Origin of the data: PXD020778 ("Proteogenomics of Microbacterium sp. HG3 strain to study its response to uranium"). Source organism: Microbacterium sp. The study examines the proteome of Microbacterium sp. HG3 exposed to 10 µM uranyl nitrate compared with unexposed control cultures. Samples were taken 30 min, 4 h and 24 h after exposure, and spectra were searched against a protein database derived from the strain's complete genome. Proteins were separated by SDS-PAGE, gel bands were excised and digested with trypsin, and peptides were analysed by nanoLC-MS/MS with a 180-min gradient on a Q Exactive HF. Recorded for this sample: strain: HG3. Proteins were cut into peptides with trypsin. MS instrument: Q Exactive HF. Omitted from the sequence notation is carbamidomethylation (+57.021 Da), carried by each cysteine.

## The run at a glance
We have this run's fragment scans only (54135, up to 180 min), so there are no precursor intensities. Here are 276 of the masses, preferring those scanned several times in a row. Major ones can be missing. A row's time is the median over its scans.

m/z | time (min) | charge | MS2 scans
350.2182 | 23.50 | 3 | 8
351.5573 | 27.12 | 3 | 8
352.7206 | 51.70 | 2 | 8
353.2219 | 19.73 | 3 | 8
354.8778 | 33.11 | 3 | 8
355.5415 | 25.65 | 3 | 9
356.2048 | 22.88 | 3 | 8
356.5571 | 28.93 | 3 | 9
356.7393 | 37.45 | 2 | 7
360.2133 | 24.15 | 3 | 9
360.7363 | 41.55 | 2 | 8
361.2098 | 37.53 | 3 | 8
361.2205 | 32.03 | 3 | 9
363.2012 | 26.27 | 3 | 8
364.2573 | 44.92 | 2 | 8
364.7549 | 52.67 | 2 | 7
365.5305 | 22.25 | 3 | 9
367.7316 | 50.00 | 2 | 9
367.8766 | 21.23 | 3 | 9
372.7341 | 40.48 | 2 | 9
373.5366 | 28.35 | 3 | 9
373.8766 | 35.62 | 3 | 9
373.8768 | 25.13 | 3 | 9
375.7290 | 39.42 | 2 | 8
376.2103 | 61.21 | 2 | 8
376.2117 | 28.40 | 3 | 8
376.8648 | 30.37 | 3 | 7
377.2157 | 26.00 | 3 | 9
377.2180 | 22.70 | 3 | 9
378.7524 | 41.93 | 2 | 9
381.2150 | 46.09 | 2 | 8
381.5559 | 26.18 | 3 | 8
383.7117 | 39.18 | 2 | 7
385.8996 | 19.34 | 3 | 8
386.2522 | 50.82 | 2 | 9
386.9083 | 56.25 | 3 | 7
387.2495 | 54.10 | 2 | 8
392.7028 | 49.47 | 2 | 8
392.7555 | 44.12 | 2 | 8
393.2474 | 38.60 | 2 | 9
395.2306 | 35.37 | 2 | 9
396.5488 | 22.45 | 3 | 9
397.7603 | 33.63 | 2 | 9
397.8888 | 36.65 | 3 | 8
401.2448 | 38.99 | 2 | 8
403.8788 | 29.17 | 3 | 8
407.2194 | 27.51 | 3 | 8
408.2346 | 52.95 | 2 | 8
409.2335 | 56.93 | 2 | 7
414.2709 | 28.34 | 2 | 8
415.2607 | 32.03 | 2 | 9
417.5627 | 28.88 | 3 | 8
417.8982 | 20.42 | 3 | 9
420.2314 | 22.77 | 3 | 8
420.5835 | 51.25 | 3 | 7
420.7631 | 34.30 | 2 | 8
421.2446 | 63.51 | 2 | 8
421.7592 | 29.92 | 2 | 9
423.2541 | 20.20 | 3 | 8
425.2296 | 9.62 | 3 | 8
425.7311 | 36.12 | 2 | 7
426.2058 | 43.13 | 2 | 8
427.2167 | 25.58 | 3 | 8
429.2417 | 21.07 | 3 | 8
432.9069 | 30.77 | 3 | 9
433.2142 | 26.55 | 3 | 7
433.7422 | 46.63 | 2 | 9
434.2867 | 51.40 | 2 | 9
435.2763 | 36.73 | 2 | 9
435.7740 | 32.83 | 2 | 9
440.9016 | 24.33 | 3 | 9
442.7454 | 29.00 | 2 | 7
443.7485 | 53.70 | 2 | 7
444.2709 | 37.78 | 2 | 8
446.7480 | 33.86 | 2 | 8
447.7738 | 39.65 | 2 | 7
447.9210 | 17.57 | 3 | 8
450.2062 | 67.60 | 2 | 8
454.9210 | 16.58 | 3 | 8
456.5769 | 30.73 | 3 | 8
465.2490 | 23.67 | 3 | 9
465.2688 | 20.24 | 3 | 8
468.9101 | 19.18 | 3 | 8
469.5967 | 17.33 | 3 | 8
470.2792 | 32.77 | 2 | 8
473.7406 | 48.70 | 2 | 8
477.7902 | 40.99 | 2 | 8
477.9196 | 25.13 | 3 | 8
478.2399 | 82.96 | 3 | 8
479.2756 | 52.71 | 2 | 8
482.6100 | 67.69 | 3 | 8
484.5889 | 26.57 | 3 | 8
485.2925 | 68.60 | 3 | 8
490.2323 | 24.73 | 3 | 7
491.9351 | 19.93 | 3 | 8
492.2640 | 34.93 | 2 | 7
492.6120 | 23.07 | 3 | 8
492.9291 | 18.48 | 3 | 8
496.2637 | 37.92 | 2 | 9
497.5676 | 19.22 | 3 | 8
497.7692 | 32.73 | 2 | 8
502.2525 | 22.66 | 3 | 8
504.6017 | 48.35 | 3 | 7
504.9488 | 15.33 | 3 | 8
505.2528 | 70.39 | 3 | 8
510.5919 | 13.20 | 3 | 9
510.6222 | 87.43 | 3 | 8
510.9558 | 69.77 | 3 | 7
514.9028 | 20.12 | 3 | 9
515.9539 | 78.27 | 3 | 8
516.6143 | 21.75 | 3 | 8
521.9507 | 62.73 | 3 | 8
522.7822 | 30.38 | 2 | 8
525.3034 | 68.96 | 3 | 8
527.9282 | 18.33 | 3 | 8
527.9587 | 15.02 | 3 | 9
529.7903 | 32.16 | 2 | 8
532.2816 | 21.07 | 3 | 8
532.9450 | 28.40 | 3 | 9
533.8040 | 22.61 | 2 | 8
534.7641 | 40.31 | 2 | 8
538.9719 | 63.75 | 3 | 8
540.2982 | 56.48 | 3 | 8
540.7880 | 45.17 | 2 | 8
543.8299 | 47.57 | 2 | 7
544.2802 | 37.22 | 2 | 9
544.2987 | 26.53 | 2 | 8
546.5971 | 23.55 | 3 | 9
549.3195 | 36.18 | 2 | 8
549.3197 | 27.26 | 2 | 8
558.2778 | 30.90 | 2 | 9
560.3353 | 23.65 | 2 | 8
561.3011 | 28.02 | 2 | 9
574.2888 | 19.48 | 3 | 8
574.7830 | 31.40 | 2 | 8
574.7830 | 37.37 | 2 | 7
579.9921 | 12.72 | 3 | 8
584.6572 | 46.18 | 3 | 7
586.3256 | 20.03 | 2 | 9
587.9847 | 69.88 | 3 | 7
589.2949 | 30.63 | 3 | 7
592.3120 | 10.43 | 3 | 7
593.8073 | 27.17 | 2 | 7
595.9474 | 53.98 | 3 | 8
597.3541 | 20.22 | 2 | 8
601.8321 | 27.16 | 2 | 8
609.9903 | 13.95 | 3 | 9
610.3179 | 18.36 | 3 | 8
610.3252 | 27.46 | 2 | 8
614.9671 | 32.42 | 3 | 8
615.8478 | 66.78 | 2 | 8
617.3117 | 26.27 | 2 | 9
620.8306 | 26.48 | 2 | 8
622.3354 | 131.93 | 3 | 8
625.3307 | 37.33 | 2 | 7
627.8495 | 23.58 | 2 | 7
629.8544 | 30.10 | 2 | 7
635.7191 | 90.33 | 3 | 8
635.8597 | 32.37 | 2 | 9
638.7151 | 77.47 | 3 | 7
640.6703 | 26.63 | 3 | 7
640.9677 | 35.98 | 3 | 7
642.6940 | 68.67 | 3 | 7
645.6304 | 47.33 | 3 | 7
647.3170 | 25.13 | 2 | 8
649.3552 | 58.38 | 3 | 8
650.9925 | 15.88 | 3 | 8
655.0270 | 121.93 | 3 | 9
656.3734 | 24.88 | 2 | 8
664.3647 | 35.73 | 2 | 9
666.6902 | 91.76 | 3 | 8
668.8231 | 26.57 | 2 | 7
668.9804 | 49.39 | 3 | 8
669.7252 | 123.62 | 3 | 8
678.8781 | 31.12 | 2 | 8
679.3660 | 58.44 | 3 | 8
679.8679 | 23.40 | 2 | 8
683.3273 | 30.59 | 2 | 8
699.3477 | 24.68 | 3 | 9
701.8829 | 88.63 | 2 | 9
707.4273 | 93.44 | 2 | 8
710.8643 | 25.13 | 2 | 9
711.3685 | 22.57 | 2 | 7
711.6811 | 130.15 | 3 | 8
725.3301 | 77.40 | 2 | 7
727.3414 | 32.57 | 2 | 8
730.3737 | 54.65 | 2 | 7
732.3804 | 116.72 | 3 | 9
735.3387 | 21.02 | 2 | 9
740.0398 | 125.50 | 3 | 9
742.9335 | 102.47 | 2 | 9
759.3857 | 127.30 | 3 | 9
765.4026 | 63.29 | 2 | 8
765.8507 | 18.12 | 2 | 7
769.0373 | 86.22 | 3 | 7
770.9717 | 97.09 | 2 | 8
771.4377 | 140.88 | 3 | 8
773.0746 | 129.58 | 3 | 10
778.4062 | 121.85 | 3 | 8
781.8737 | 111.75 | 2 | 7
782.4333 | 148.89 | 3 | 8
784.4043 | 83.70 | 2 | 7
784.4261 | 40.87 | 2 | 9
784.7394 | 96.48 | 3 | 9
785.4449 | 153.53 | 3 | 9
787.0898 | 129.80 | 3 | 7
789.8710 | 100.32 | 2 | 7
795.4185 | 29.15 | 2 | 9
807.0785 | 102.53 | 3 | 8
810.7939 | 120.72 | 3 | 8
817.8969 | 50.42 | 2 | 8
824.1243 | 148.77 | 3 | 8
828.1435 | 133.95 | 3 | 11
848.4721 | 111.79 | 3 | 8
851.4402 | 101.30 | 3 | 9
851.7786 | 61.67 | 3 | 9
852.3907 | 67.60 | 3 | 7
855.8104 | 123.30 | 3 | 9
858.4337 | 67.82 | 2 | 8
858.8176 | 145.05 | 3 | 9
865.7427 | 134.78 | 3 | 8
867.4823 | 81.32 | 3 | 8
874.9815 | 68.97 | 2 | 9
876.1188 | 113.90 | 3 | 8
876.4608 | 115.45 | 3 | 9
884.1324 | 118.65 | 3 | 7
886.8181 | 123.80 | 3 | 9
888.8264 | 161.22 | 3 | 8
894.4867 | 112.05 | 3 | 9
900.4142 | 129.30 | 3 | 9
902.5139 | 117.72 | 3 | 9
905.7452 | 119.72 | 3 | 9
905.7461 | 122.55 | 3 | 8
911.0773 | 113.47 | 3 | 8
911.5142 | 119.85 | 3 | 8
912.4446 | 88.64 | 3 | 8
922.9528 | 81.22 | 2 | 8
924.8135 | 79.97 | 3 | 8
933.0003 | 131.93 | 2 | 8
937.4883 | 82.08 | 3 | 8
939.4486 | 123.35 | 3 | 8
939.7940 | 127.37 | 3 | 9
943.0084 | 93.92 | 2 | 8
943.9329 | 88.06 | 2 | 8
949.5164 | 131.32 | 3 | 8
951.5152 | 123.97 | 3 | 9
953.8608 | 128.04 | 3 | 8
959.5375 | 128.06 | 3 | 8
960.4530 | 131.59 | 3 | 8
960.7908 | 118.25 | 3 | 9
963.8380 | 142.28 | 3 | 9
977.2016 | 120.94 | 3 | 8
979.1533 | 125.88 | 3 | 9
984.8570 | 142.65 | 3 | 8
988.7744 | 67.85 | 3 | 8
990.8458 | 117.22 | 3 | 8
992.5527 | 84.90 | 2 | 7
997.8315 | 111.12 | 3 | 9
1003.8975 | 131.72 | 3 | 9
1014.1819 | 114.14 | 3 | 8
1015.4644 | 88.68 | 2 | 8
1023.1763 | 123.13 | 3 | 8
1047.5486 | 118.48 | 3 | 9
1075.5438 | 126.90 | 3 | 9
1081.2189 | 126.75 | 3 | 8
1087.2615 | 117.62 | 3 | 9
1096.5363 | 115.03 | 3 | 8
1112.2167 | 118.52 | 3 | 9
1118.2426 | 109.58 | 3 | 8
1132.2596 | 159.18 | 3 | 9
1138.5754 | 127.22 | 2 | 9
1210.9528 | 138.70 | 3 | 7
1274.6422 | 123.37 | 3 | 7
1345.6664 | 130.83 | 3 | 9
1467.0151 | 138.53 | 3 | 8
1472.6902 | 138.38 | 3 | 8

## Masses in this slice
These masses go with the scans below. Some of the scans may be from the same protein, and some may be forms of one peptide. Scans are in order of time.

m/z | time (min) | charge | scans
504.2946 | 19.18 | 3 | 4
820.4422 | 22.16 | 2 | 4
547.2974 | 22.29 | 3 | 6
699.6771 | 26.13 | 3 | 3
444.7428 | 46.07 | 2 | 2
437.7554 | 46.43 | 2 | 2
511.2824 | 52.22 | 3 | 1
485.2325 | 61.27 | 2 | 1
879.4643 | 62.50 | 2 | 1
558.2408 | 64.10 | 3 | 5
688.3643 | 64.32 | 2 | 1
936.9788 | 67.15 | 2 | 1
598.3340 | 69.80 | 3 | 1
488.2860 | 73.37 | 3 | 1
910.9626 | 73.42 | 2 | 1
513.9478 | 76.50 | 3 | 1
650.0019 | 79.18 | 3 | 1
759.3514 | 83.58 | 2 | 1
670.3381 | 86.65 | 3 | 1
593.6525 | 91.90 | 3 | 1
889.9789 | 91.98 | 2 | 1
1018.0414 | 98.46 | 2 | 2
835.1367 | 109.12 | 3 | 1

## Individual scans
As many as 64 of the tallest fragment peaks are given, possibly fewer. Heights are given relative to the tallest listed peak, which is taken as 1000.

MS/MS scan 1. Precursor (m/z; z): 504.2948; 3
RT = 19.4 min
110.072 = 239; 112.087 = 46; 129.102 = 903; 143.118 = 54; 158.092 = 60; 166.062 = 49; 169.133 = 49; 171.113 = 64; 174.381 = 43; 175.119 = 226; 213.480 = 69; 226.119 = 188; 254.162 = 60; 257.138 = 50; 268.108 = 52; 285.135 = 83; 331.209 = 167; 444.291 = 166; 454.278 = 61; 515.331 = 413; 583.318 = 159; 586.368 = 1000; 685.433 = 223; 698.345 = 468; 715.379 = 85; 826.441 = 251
Assignment: RPLSEDKVAAIGVR - 99%
Protein: Octanoyltransferase (lipB, A0AAJ5SGS6, Microbacterium maritypicum)
Peak labels: {"175.119": "y1 +R", "331.209": "y3 +GV", "444.291": "y4 +I", "515.331": "y5 +A", "586.368": "y6 +A", "685.433": "y7 +V", "254.162": "b2 +RP", "454.278": "b4 +LS", "583.318": "b5 +E", "698.345": "b6 +D", "826.441": "b7 +K", "158.092": "y1-NH3", "143.118": "VA-CO internal", "171.113": "VA internal", "112.087": "Imm-R-NH3"}

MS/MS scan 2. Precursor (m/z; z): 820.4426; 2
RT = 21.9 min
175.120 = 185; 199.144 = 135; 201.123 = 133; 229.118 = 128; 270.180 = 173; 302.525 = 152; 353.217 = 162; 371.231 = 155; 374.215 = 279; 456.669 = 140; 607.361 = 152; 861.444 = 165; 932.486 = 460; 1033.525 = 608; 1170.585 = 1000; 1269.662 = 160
Assignment: VVATVHTATALSDAQR - 99%
Peak labels: {"175.120": "y1 +R", "374.215": "y3 +AQ", "861.444": "y8", "932.486": "y9 +A", "1033.525": "y10 +T", "1170.585": "y11 +H", "1269.662": "y12 +V", "199.144": "b2 +VV", "270.180": "b3 +A", "371.231": "b4 +T", "607.361": "b6 +VH", "353.217": "b4-H2O", "201.123": "TV internal"}

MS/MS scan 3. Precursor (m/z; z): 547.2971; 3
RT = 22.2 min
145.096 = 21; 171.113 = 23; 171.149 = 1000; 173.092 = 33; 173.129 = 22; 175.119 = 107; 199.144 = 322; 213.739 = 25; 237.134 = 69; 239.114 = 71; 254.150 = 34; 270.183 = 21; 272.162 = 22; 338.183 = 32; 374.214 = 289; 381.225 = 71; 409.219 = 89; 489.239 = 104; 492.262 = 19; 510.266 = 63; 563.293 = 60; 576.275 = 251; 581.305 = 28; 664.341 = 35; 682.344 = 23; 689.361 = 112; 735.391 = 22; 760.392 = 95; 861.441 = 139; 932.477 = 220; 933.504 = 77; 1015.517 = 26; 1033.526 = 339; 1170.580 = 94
Same neutral mass as scan 2, at another charge and at about the same time. Recurring here: that scan's b2, b3, y1, y3, y8, y9, y10 and y11.
Assignment: VVATVHTATALSDAQR - 99%
Peak labels: {"175.119": "y1 +R", "374.214": "y3 +AQ", "489.239": "y4 +D", "576.275": "y5 +S", "689.361": "y6 +L", "760.392": "y7 +A", "861.441": "y8 +T", "932.477": "y9 +A", "1033.526": "y10 +T", "1170.580": "y11 +H", "199.144": "b2 +VV", "270.183": "b3 +A", "1015.517": "y10-H2O", "381.225": "b8-H2O 2+", "933.504": "b10-H2O", "171.149": "a2", "145.096": "AT-CO internal", "171.113": "VA internal", "173.092": "AT internal", "237.134": "VH internal", "239.114": "HT internal", "254.150": "VAT-H2O internal", "272.162": "VAT internal", "338.183": "TVH internal", "409.219": "ATVH internal"}

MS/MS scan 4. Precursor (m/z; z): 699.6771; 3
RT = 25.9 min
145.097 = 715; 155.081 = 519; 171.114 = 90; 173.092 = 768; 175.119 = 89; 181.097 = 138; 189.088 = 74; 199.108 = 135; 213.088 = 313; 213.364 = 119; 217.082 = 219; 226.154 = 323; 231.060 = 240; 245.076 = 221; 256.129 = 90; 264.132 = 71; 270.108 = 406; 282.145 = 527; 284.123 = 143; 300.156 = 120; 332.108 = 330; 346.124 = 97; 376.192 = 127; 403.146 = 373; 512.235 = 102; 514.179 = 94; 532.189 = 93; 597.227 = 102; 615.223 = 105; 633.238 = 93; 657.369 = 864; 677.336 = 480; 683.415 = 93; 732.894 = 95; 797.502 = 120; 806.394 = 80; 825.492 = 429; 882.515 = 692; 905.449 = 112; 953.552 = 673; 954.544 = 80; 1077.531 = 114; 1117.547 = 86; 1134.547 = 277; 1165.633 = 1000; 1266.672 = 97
Assignment: no reliable match
Seems to contain ions of: ATDDQTPTTPDAPKPALGGSR [z=3] - b2 173.092, y1 175.119, y4 376.192, b4 403.146, y7 657.369, y9 882.515, y10 953.552, y12 1165.633, y13 1266.672

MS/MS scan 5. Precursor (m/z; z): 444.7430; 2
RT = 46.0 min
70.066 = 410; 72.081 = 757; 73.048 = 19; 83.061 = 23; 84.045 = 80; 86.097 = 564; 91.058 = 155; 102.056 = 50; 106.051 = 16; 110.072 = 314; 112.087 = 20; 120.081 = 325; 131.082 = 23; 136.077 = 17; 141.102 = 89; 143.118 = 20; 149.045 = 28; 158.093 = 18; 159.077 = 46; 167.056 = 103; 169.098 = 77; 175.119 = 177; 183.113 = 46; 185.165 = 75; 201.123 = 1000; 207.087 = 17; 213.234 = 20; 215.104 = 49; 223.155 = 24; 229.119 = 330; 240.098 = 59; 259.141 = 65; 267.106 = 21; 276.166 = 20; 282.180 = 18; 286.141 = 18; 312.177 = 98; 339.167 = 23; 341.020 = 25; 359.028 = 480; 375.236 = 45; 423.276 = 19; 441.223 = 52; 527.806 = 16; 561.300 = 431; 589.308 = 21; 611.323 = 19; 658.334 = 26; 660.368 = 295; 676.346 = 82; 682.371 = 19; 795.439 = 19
Assignment: DLVDAVTR - 98%
Protein: Octanoyltransferase (lipB, A0AAJ5SGS6, Microbacterium maritypicum)
Peak labels: {"175.119": "y1 +R", "276.166": "y2 +T", "375.236": "y3 +V", "561.300": "y5 +DA", "660.368": "y6 +V", "229.119": "b2 +DL", "158.093": "y1-NH3", "259.141": "y2-NH3", "201.123": "a2", "215.104": "VD internal", "286.141": "VDA internal", "72.081": "Imm-V", "86.097": "Imm-L/I", "112.087": "Imm-R-NH3"}

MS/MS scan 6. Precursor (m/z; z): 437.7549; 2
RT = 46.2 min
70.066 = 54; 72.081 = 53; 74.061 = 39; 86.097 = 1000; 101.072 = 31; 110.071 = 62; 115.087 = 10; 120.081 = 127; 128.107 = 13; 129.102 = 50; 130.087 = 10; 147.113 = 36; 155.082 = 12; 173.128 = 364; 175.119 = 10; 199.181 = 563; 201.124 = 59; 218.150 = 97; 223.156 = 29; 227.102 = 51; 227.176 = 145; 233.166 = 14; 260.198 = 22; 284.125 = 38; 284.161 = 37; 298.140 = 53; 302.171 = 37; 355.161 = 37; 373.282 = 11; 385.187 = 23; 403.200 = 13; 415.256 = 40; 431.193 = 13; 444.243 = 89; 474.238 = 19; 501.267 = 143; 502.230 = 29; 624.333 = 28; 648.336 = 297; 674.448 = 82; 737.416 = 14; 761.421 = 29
Assignment: LLFGPEAK - 99%
Peak labels: {"147.113": "y1 +K", "218.150": "y2 +A", "444.243": "y4 +PE", "501.267": "y5 +G", "648.336": "y6 +F", "761.421": "y7 +L", "227.176": "b2 +LL", "129.102": "y1-H2O", "130.087": "y1-NH3", "201.124": "y2-NH3", "199.181": "a2", "155.082": "GP internal", "227.102": "PE internal", "284.125": "GPE internal", "298.140": "PEA internal", "355.161": "GPEA internal", "431.193": "FGPE internal", "70.066": "Imm-P", "86.097": "Imm-L/I", "120.081": "Imm-F"}

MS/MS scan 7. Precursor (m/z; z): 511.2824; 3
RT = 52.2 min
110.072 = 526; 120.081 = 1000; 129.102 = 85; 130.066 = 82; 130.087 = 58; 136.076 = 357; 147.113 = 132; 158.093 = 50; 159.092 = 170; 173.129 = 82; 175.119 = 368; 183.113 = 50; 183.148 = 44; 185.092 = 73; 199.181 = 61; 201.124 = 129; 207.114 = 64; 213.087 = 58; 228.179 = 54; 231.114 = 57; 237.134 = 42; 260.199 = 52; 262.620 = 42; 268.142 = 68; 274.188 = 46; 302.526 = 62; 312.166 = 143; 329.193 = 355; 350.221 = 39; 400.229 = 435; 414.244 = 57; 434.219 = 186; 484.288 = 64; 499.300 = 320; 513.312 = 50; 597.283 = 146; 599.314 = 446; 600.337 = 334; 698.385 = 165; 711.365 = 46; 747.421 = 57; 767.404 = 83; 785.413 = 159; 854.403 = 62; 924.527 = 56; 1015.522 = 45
Assignment: RVLDDVSFTVAPGR - 90%
Protein: ATP-binding cassette domain-containing protein (F6W70_01015, A0AAD3X5W7, Microbacterium maritypicum)
Peak labels: {"175.119": "y1 +R", "329.193": "y3 +PG", "400.229": "y4 +A", "499.300": "y5 +V", "600.337": "y6 +T", "747.421": "y7 +F", "484.288": "b4", "599.314": "b5 +D", "698.385": "b6 +V", "785.413": "b7 +S", "158.093": "y1-NH3", "312.166": "y3-NH3", "120.081": "b2-NH3 2+", "767.404": "b7-H2O", "1015.522": "b9-H2O", "228.179": "a2", "173.129": "TV-CO internal", "183.113": "TV-H2O internal", "201.124": "TV internal"}

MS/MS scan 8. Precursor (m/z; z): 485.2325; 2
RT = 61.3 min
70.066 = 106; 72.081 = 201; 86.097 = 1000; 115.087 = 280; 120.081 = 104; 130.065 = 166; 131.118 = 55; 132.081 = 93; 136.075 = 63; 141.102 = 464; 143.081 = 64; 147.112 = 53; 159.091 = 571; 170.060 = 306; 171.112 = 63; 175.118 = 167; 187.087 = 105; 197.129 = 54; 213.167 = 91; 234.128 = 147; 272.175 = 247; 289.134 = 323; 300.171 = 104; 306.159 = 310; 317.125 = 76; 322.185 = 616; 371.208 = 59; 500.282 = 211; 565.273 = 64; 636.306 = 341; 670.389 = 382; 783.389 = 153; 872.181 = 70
Assignment: WFAAGDFR - 99%
Peak labels: {"175.118": "y1 +R", "322.185": "y2 +F", "565.273": "y5 +AGD", "636.306": "y6 +A", "306.159": "a2", "120.081": "Imm-F", "159.091": "Imm-W"}

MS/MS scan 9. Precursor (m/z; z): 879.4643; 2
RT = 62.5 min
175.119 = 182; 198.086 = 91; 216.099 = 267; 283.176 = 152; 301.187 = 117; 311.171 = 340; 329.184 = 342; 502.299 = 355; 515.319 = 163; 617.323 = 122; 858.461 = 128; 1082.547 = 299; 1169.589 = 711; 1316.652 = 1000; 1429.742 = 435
Assignment: GASILFSSHQLDVVER - 99%
Protein: ATP-binding cassette domain-containing protein (F6W70_01015, A0AAD3X5W7, Microbacterium maritypicum)
Peak labels: {"175.119": "y1 +R", "502.299": "y4 +VVE", "617.323": "y5 +D", "858.461": "y7 +QL", "1082.547": "y9 +SH", "1169.589": "y10 +S", "1316.652": "y11 +F", "1429.742": "y12 +L", "216.099": "b3 +GAS", "329.184": "b4 +I", "198.086": "b3-H2O", "311.171": "b4-H2O", "301.187": "a4"}

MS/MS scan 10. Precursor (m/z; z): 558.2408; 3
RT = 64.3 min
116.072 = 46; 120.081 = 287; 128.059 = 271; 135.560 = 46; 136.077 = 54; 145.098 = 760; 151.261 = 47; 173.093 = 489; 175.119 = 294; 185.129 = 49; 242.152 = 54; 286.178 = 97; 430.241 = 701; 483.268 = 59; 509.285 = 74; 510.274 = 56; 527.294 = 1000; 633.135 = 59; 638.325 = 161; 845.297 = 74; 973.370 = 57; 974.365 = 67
Assignment: no confident match

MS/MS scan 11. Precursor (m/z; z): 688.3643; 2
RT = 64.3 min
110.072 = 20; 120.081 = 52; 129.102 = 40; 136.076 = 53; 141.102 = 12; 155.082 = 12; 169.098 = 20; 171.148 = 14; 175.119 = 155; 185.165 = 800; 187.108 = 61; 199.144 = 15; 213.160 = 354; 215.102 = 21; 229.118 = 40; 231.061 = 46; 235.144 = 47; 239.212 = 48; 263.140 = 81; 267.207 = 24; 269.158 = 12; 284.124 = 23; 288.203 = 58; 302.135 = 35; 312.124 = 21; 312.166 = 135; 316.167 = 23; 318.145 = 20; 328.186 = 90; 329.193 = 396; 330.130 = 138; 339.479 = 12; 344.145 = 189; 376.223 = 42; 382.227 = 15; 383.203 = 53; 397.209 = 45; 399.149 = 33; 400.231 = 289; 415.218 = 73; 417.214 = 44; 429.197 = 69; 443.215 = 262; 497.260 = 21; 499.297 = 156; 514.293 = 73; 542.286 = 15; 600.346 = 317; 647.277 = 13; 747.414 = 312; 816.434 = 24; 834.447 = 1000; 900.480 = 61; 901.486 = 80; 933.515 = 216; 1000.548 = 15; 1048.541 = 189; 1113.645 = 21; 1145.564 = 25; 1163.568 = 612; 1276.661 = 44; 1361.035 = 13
Compared with scan 7, the neutral mass is about 156.11 Da lighter. The peaks in common include that scan's y1, y3, y4, y5, y6 and y7. Shifted by that mass: that scan's b4 to 328.186 (b3 here), b6 to 542.286 (b5 here).
Assignment: VLDDVSFTVAPGR - 99%
Protein: ATP-binding cassette domain-containing protein (F6W70_01015, A0AAD3X5W7, Microbacterium maritypicum)
Peak labels: {"175.119": "y1 +R", "329.193": "y3 +PG", "400.231": "y4 +A", "499.297": "y5 +V", "600.346": "y6 +T", "747.414": "y7 +F", "834.447": "y8 +S", "933.515": "y9 +V", "1048.541": "y10 +D", "1163.568": "y11 +D", "1276.661": "y12 +L", "213.160": "b2 +VL", "328.186": "b3 +D", "443.215": "b4 +D", "542.286": "b5 +V", "312.166": "y3-NH3", "383.203": "y4-NH3", "816.434": "y8-H2O", "1145.564": "y11-H2O", "185.165": "a2", "415.218": "a4", "141.102": "AP-CO internal", "155.082": "PG internal", "169.098": "AP internal", "187.108": "VS internal", "215.102": "DV internal", "229.118": "LD internal", "231.061": "DD internal", "284.124": "DVS-H2O internal", "302.135": "DVS internal", "330.130": "DDV internal", "344.145": "LDD internal", "120.081": "Imm-F"}

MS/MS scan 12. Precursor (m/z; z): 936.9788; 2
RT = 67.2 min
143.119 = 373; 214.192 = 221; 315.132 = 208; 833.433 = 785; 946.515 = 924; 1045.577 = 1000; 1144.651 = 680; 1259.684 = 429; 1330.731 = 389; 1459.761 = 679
Assignment: AVDGAEADVVIINTCAVR - 90%
Peak labels: {"833.433": "y7", "946.515": "y8 +I", "1045.577": "y9 +V", "1144.651": "y10 +V", "1259.684": "y11 +D", "1330.731": "y12 +A", "1459.761": "y13 +E", "143.119": "a2"}

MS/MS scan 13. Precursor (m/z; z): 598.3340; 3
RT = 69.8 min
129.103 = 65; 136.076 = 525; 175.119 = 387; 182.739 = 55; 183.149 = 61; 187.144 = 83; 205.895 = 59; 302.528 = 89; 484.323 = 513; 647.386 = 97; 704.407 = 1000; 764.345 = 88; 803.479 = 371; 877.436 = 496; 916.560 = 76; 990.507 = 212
Assignment: ITWHGPGQLVGYPIVR - 90%
Protein: Octanoyltransferase (lipB, A0AAJ5SGS6, Microbacterium maritypicum)
Peak labels: {"175.119": "y1 +R", "484.323": "y4 +PIV", "647.386": "y5 +Y", "704.407": "y6 +G", "803.479": "y7 +V", "916.560": "y8 +L", "877.436": "b8", "990.507": "b9 +L", "187.144": "a2", "136.076": "Imm-Y"}

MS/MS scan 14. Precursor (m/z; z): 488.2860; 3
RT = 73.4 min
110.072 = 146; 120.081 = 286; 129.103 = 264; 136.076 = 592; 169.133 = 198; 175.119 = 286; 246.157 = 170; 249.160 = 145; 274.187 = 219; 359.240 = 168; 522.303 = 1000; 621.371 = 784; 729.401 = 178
Assignment: MKVLEQIVYLAR - 99%
Protein: ATP-binding cassette domain-containing protein (F6W70_01015, A0AAD3X5W7, Microbacterium maritypicum)
Peak labels: {"175.119": "y1 +R", "246.157": "y2 +A", "359.240": "y3 +L", "522.303": "y4 +Y", "621.371": "y5 +V", "729.401": "b6", "136.076": "Imm-Y"}

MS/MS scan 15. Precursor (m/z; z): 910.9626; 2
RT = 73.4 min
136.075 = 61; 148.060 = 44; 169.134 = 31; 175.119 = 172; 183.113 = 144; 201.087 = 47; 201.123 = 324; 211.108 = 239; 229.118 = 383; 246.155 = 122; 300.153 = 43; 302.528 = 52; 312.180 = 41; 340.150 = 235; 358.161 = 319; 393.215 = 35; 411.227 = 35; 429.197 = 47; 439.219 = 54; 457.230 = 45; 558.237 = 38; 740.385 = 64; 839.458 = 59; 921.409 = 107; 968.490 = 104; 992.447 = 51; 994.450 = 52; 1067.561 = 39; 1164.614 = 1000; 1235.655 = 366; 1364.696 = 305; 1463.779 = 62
Assignment: EVEVEAPVEVEWLHR - 99%
Peak labels: {"175.119": "y1 +R", "312.180": "y2 +H", "740.385": "y5 +EWL", "839.458": "y6 +V", "968.490": "y7 +E", "1067.561": "y8 +V", "1164.614": "y9 +P", "1235.655": "y10 +A", "1364.696": "y11 +E", "1463.779": "y12 +V", "229.118": "b2 +EV", "358.161": "b3 +E", "457.230": "b4 +V", "211.108": "b2-H2O", "340.150": "b3-H2O", "439.219": "b4-H2O", "201.123": "a2", "201.087": "EA internal", "300.153": "VEA internal", "429.197": "EVEA internal"}

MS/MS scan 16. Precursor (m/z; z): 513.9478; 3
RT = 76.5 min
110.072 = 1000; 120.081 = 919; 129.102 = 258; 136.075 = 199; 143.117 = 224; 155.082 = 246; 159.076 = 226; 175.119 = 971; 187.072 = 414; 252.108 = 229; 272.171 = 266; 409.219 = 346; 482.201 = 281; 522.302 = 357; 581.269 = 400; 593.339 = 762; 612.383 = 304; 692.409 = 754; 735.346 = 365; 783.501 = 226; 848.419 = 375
Assignment: HNTEVPGIVALFSR - 80%; alternatively HNTEVPGLVALFSR - 20%
Leucine and isoleucine cannot be told apart here.
Protein: TetR/AcrR family transcriptional regulator (PWF71_03265, A0AAJ5VCG8, Microbacterium maritypicum)
Peak labels under the best match: {"175.119": "y1 +R", "409.219": "y3 +FS", "522.302": "y4 +L", "593.339": "y5 +A", "692.409": "y6 +V", "252.108": "b2 +HN", "482.201": "b4 +TE", "581.269": "b5 +V", "735.346": "b7 +PG", "848.419": "b8 +I", "155.082": "PG internal", "110.072": "Imm-H", "120.081": "Imm-F"}

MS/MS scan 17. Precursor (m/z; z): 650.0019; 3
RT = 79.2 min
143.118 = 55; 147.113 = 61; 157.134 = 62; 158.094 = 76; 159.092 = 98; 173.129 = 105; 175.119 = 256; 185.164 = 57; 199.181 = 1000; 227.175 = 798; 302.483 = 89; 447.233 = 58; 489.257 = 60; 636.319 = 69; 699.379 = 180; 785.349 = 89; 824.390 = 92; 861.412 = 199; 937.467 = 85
Assignment: ILVAGDGRNDIGMFGWAR - 90%
Protein: Haloacid dehalogenase (MLI01_27070, A0A4Y4BAM7, Microbacterium maritypicum)
Peak labels: {"175.119": "y1 +R", "489.257": "y4 +GWA", "636.319": "y5 +F", "824.390": "y7 +GM", "937.467": "y8 +I", "861.412": "y16 2+", "227.175": "b2 +IL", "158.094": "y1-NH3", "199.181": "a2", "159.092": "Imm-W"}

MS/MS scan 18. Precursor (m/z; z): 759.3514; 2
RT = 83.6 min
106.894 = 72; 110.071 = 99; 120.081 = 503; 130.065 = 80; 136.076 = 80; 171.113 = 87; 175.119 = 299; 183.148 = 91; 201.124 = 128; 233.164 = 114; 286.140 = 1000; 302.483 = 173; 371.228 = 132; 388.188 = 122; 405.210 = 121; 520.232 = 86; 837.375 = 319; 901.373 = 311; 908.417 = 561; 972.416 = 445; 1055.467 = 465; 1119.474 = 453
Assignment: IGDLFASFM[Oxidation]DTER - 99%
Peak labels: {"175.119": "y1 +R", "405.210": "y3 +TE", "520.232": "y4 +D", "901.373": "y7 +SFM[Oxidation]", "972.416": "y8 +A", "1119.474": "y9 +F", "171.113": "b2 +IG", "286.140": "b3 +D", "388.188": "y3-NH3", "837.375": "y7-CH4SO", "908.417": "y8-CH4SO", "120.081": "Imm-F"}

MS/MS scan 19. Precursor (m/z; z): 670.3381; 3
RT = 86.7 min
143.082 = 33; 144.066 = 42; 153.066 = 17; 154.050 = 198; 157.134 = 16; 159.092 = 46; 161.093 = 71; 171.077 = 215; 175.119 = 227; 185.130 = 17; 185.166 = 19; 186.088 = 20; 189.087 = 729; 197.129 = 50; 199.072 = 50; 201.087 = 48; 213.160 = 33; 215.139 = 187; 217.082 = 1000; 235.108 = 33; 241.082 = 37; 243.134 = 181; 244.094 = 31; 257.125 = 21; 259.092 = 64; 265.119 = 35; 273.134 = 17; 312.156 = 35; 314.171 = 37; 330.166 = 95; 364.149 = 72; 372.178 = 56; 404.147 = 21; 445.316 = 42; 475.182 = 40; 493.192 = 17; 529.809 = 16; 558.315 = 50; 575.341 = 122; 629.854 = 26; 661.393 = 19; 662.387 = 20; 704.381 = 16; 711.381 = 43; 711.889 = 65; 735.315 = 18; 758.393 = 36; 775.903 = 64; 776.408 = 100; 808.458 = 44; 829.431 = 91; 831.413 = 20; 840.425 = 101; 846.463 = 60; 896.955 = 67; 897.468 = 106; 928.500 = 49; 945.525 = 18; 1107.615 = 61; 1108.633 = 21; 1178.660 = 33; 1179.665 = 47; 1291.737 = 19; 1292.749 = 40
Assignment: SEIEEYAELVAAEPFRR - 99%
Peak labels: {"175.119": "y1 +R", "575.341": "y4 +PFR", "704.381": "y5 +E", "846.463": "y7 +AA", "945.525": "y8 +V", "529.809": "y9 2+ +L", "629.854": "y11 2+ +AE", "711.381": "y12 2+ +Y", "775.903": "y13 2+ +E", "840.425": "y14 2+ +E", "896.955": "y15 2+ +I", "217.082": "b2 +SE", "330.166": "b3 +I", "558.315": "y4-NH3", "758.393": "y6-NH3", "829.431": "y7-NH3", "928.500": "y8-NH3", "831.413": "y14-H2O 2+", "199.072": "b2-H2O", "312.156": "b3-H2O", "189.087": "a2", "143.082": "AA internal", "185.166": "LV-CO internal", "201.087": "AE internal", "213.160": "LV internal", "215.139": "EI-CO internal", "235.108": "YA internal", "241.082": "EE-H2O internal", "243.134": "EI internal", "259.092": "EE internal", "314.171": "AEL internal", "364.149": "EYA internal", "372.178": "EIE internal", "493.192": "EEYA internal", "711.889": "y12 2+ iso1", "776.408": "y13 2+ iso1"}

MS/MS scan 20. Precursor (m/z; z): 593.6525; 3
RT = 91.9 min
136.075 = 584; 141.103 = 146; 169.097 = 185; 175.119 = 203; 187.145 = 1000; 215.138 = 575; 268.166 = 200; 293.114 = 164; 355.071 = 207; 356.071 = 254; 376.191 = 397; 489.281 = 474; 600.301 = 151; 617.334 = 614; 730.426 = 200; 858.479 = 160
Assignment: TLYEPAVFGALQLSNR - 90%
Peak labels: {"175.119": "y1 +R", "376.191": "y3 +SN", "489.281": "y4 +L", "617.334": "y5 +Q", "730.426": "y6 +L", "858.479": "y8 +GA", "215.138": "b2 +TL", "600.301": "y5-NH3", "187.145": "a2", "141.103": "PA-CO internal", "169.097": "PA internal", "268.166": "PAV internal", "293.114": "YE internal", "136.075": "Imm-Y"}

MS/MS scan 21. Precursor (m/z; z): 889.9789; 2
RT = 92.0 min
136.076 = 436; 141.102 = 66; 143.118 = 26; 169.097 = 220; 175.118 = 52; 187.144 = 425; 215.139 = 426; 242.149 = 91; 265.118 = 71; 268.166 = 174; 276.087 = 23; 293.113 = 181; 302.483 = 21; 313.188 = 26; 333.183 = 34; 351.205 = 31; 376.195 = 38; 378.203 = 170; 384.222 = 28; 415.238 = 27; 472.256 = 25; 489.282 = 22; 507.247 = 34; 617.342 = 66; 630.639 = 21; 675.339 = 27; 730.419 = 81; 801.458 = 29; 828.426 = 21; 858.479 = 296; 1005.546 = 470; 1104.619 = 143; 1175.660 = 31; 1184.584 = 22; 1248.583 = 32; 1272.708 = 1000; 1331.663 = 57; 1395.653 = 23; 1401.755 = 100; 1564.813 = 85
The same neutral mass as scan 20, at another charge and at about the same time. The peaks in common include scan 20's b2, y1, y3, y4, y5, y6 and y8.
Assignment: TLYEPAVFGALQLSNR - 99%
Peak labels: {"175.118": "y1 +R", "376.195": "y3 +SN", "489.282": "y4 +L", "617.342": "y5 +Q", "730.419": "y6 +L", "801.458": "y7 +A", "858.479": "y8 +G", "1005.546": "y9 +F", "1104.619": "y10 +V", "1175.660": "y11 +A", "1272.708": "y12 +P", "1401.755": "y13 +E", "1564.813": "y14 +Y", "215.139": "b2 +TL", "378.203": "b3 +Y", "507.247": "b4 +E", "675.339": "b6 +PA", "472.256": "y4-NH3", "187.144": "a2", "141.102": "PA-CO internal", "169.097": "PA internal", "242.149": "LQ internal", "265.118": "YE-CO internal", "268.166": "PAV internal", "293.113": "YE internal", "313.188": "ALQ internal", "415.238": "PAVF internal", "136.076": "Imm-Y"}

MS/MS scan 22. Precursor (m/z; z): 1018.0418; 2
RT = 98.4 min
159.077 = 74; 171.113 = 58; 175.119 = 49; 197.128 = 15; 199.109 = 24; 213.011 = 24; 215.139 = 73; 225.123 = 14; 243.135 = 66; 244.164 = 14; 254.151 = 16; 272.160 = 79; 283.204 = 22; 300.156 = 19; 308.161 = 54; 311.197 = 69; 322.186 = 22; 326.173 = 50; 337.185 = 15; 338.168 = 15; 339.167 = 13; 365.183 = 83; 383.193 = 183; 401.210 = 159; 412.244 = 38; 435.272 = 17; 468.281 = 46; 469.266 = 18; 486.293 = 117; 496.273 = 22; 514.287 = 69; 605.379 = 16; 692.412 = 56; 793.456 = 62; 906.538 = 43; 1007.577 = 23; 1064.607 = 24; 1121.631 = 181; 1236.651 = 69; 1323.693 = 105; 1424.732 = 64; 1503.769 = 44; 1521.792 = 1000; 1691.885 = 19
Assignment: ELTGLPTSDGGTLTSGLLFR - 99%
Peak labels: {"175.119": "y1 +R", "322.186": "y2 +F", "435.272": "y3 +L", "605.379": "y5 +GL", "692.412": "y6 +S", "793.456": "y7 +T", "906.538": "y8 +L", "1007.577": "y9 +T", "1064.607": "y10 +G", "1121.631": "y11 +G", "1236.651": "y12 +D", "1323.693": "y13 +S", "1424.732": "y14 +T", "1521.792": "y15 +P", "1691.885": "y17 +GL", "243.135": "b2 +EL", "401.210": "b4 +TG", "514.287": "b5 +L", "1503.769": "y15-H2O", "225.123": "b2-H2O", "326.173": "b3-H2O", "383.193": "b4-H2O", "496.273": "b5-H2O", "215.139": "a2", "486.293": "a5", "159.077": "TG internal", "171.113": "GL internal", "199.109": "PT internal", "254.151": "LTG-H2O internal", "272.160": "LTG internal"}

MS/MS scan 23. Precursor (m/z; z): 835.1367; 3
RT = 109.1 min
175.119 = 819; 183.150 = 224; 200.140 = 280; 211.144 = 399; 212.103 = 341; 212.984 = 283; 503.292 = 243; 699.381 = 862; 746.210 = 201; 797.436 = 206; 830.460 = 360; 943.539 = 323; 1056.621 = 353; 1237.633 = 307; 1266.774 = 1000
Assignment: RALATADPNAGQAPLIIDVLSQLR - 90%
Peak labels: {"175.119": "y1 +R", "503.292": "y4 +SQL", "830.460": "y7 +DVL", "943.539": "y8 +I", "1056.621": "y9 +I", "1266.774": "y11 +PL", "699.381": "b7", "1237.633": "b13", "183.150": "PL-CO internal", "211.144": "PL internal", "212.103": "PN internal"}

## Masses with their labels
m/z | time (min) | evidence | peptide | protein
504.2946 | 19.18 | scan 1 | RPLSEDKVAAIGVR | lipB
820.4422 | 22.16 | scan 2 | VVATVHTATALSDAQR | -
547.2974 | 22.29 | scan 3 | VVATVHTATALSDAQR | -
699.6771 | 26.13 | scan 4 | no label | -
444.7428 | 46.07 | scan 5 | DLVDAVTR | lipB
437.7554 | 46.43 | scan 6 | LLFGPEAK | -
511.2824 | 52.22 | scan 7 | RVLDDVSFTVAPGR | ATP-binding cassette domain-containing protein (A0AAD3X5W7)
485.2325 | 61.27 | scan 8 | WFAAGDFR | -
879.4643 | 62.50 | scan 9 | GASILFSSHQLDVVER | ATP-binding cassette domain-containing protein (A0AAD3X5W7)
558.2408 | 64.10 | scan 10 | no label | -
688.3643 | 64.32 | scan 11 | VLDDVSFTVAPGR | ATP-binding cassette domain-containing protein (A0AAD3X5W7)
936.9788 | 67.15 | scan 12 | AVDGAEADVVIINTCAVR | -
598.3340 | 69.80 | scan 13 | ITWHGPGQLVGYPIVR | lipB
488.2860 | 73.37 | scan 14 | MKVLEQIVYLAR | ATP-binding cassette domain-containing protein (A0AAD3X5W7)
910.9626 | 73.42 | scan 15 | EVEVEAPVEVEWLHR | -
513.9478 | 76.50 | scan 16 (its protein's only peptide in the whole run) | HNTEVPGIVALFSR (I or L uncertain) | TetR/AcrR family transcriptional regulator (A0AAJ5VCG8) (rests on one peptide)
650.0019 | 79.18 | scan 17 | ILVAGDGRNDIGMFGWAR | Haloacid dehalogenase (A0A4Y4BAM7)
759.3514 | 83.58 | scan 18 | IGDLFASFM[Oxidation]DTER | -
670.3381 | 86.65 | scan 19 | SEIEEYAELVAAEPFRR | -
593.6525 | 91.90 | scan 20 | TLYEPAVFGALQLSNR | -
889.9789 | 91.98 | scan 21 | TLYEPAVFGALQLSNR | -
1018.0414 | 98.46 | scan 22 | ELTGLPTSDGGTLTSGLLFR | -
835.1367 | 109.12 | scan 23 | RALATADPNAGQAPLIIDVLSQLR | -

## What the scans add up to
- Scans 1, 5 and 13: 3 peptides of Octanoyltransferase (lipB, A0AAJ5SGS6, Microbacterium maritypicum). These scans cover residues 75-90, 132-145 and 194-201 of its 217 residues.
- Scans 7, 9, 11 and 14: 4 peptides of ATP-binding cassette domain-containing protein (F6W70_01015, A0AAD3X5W7, Microbacterium maritypicum). These scans cover residues 15-28, 86-97 and 179-194 of its 294 residues.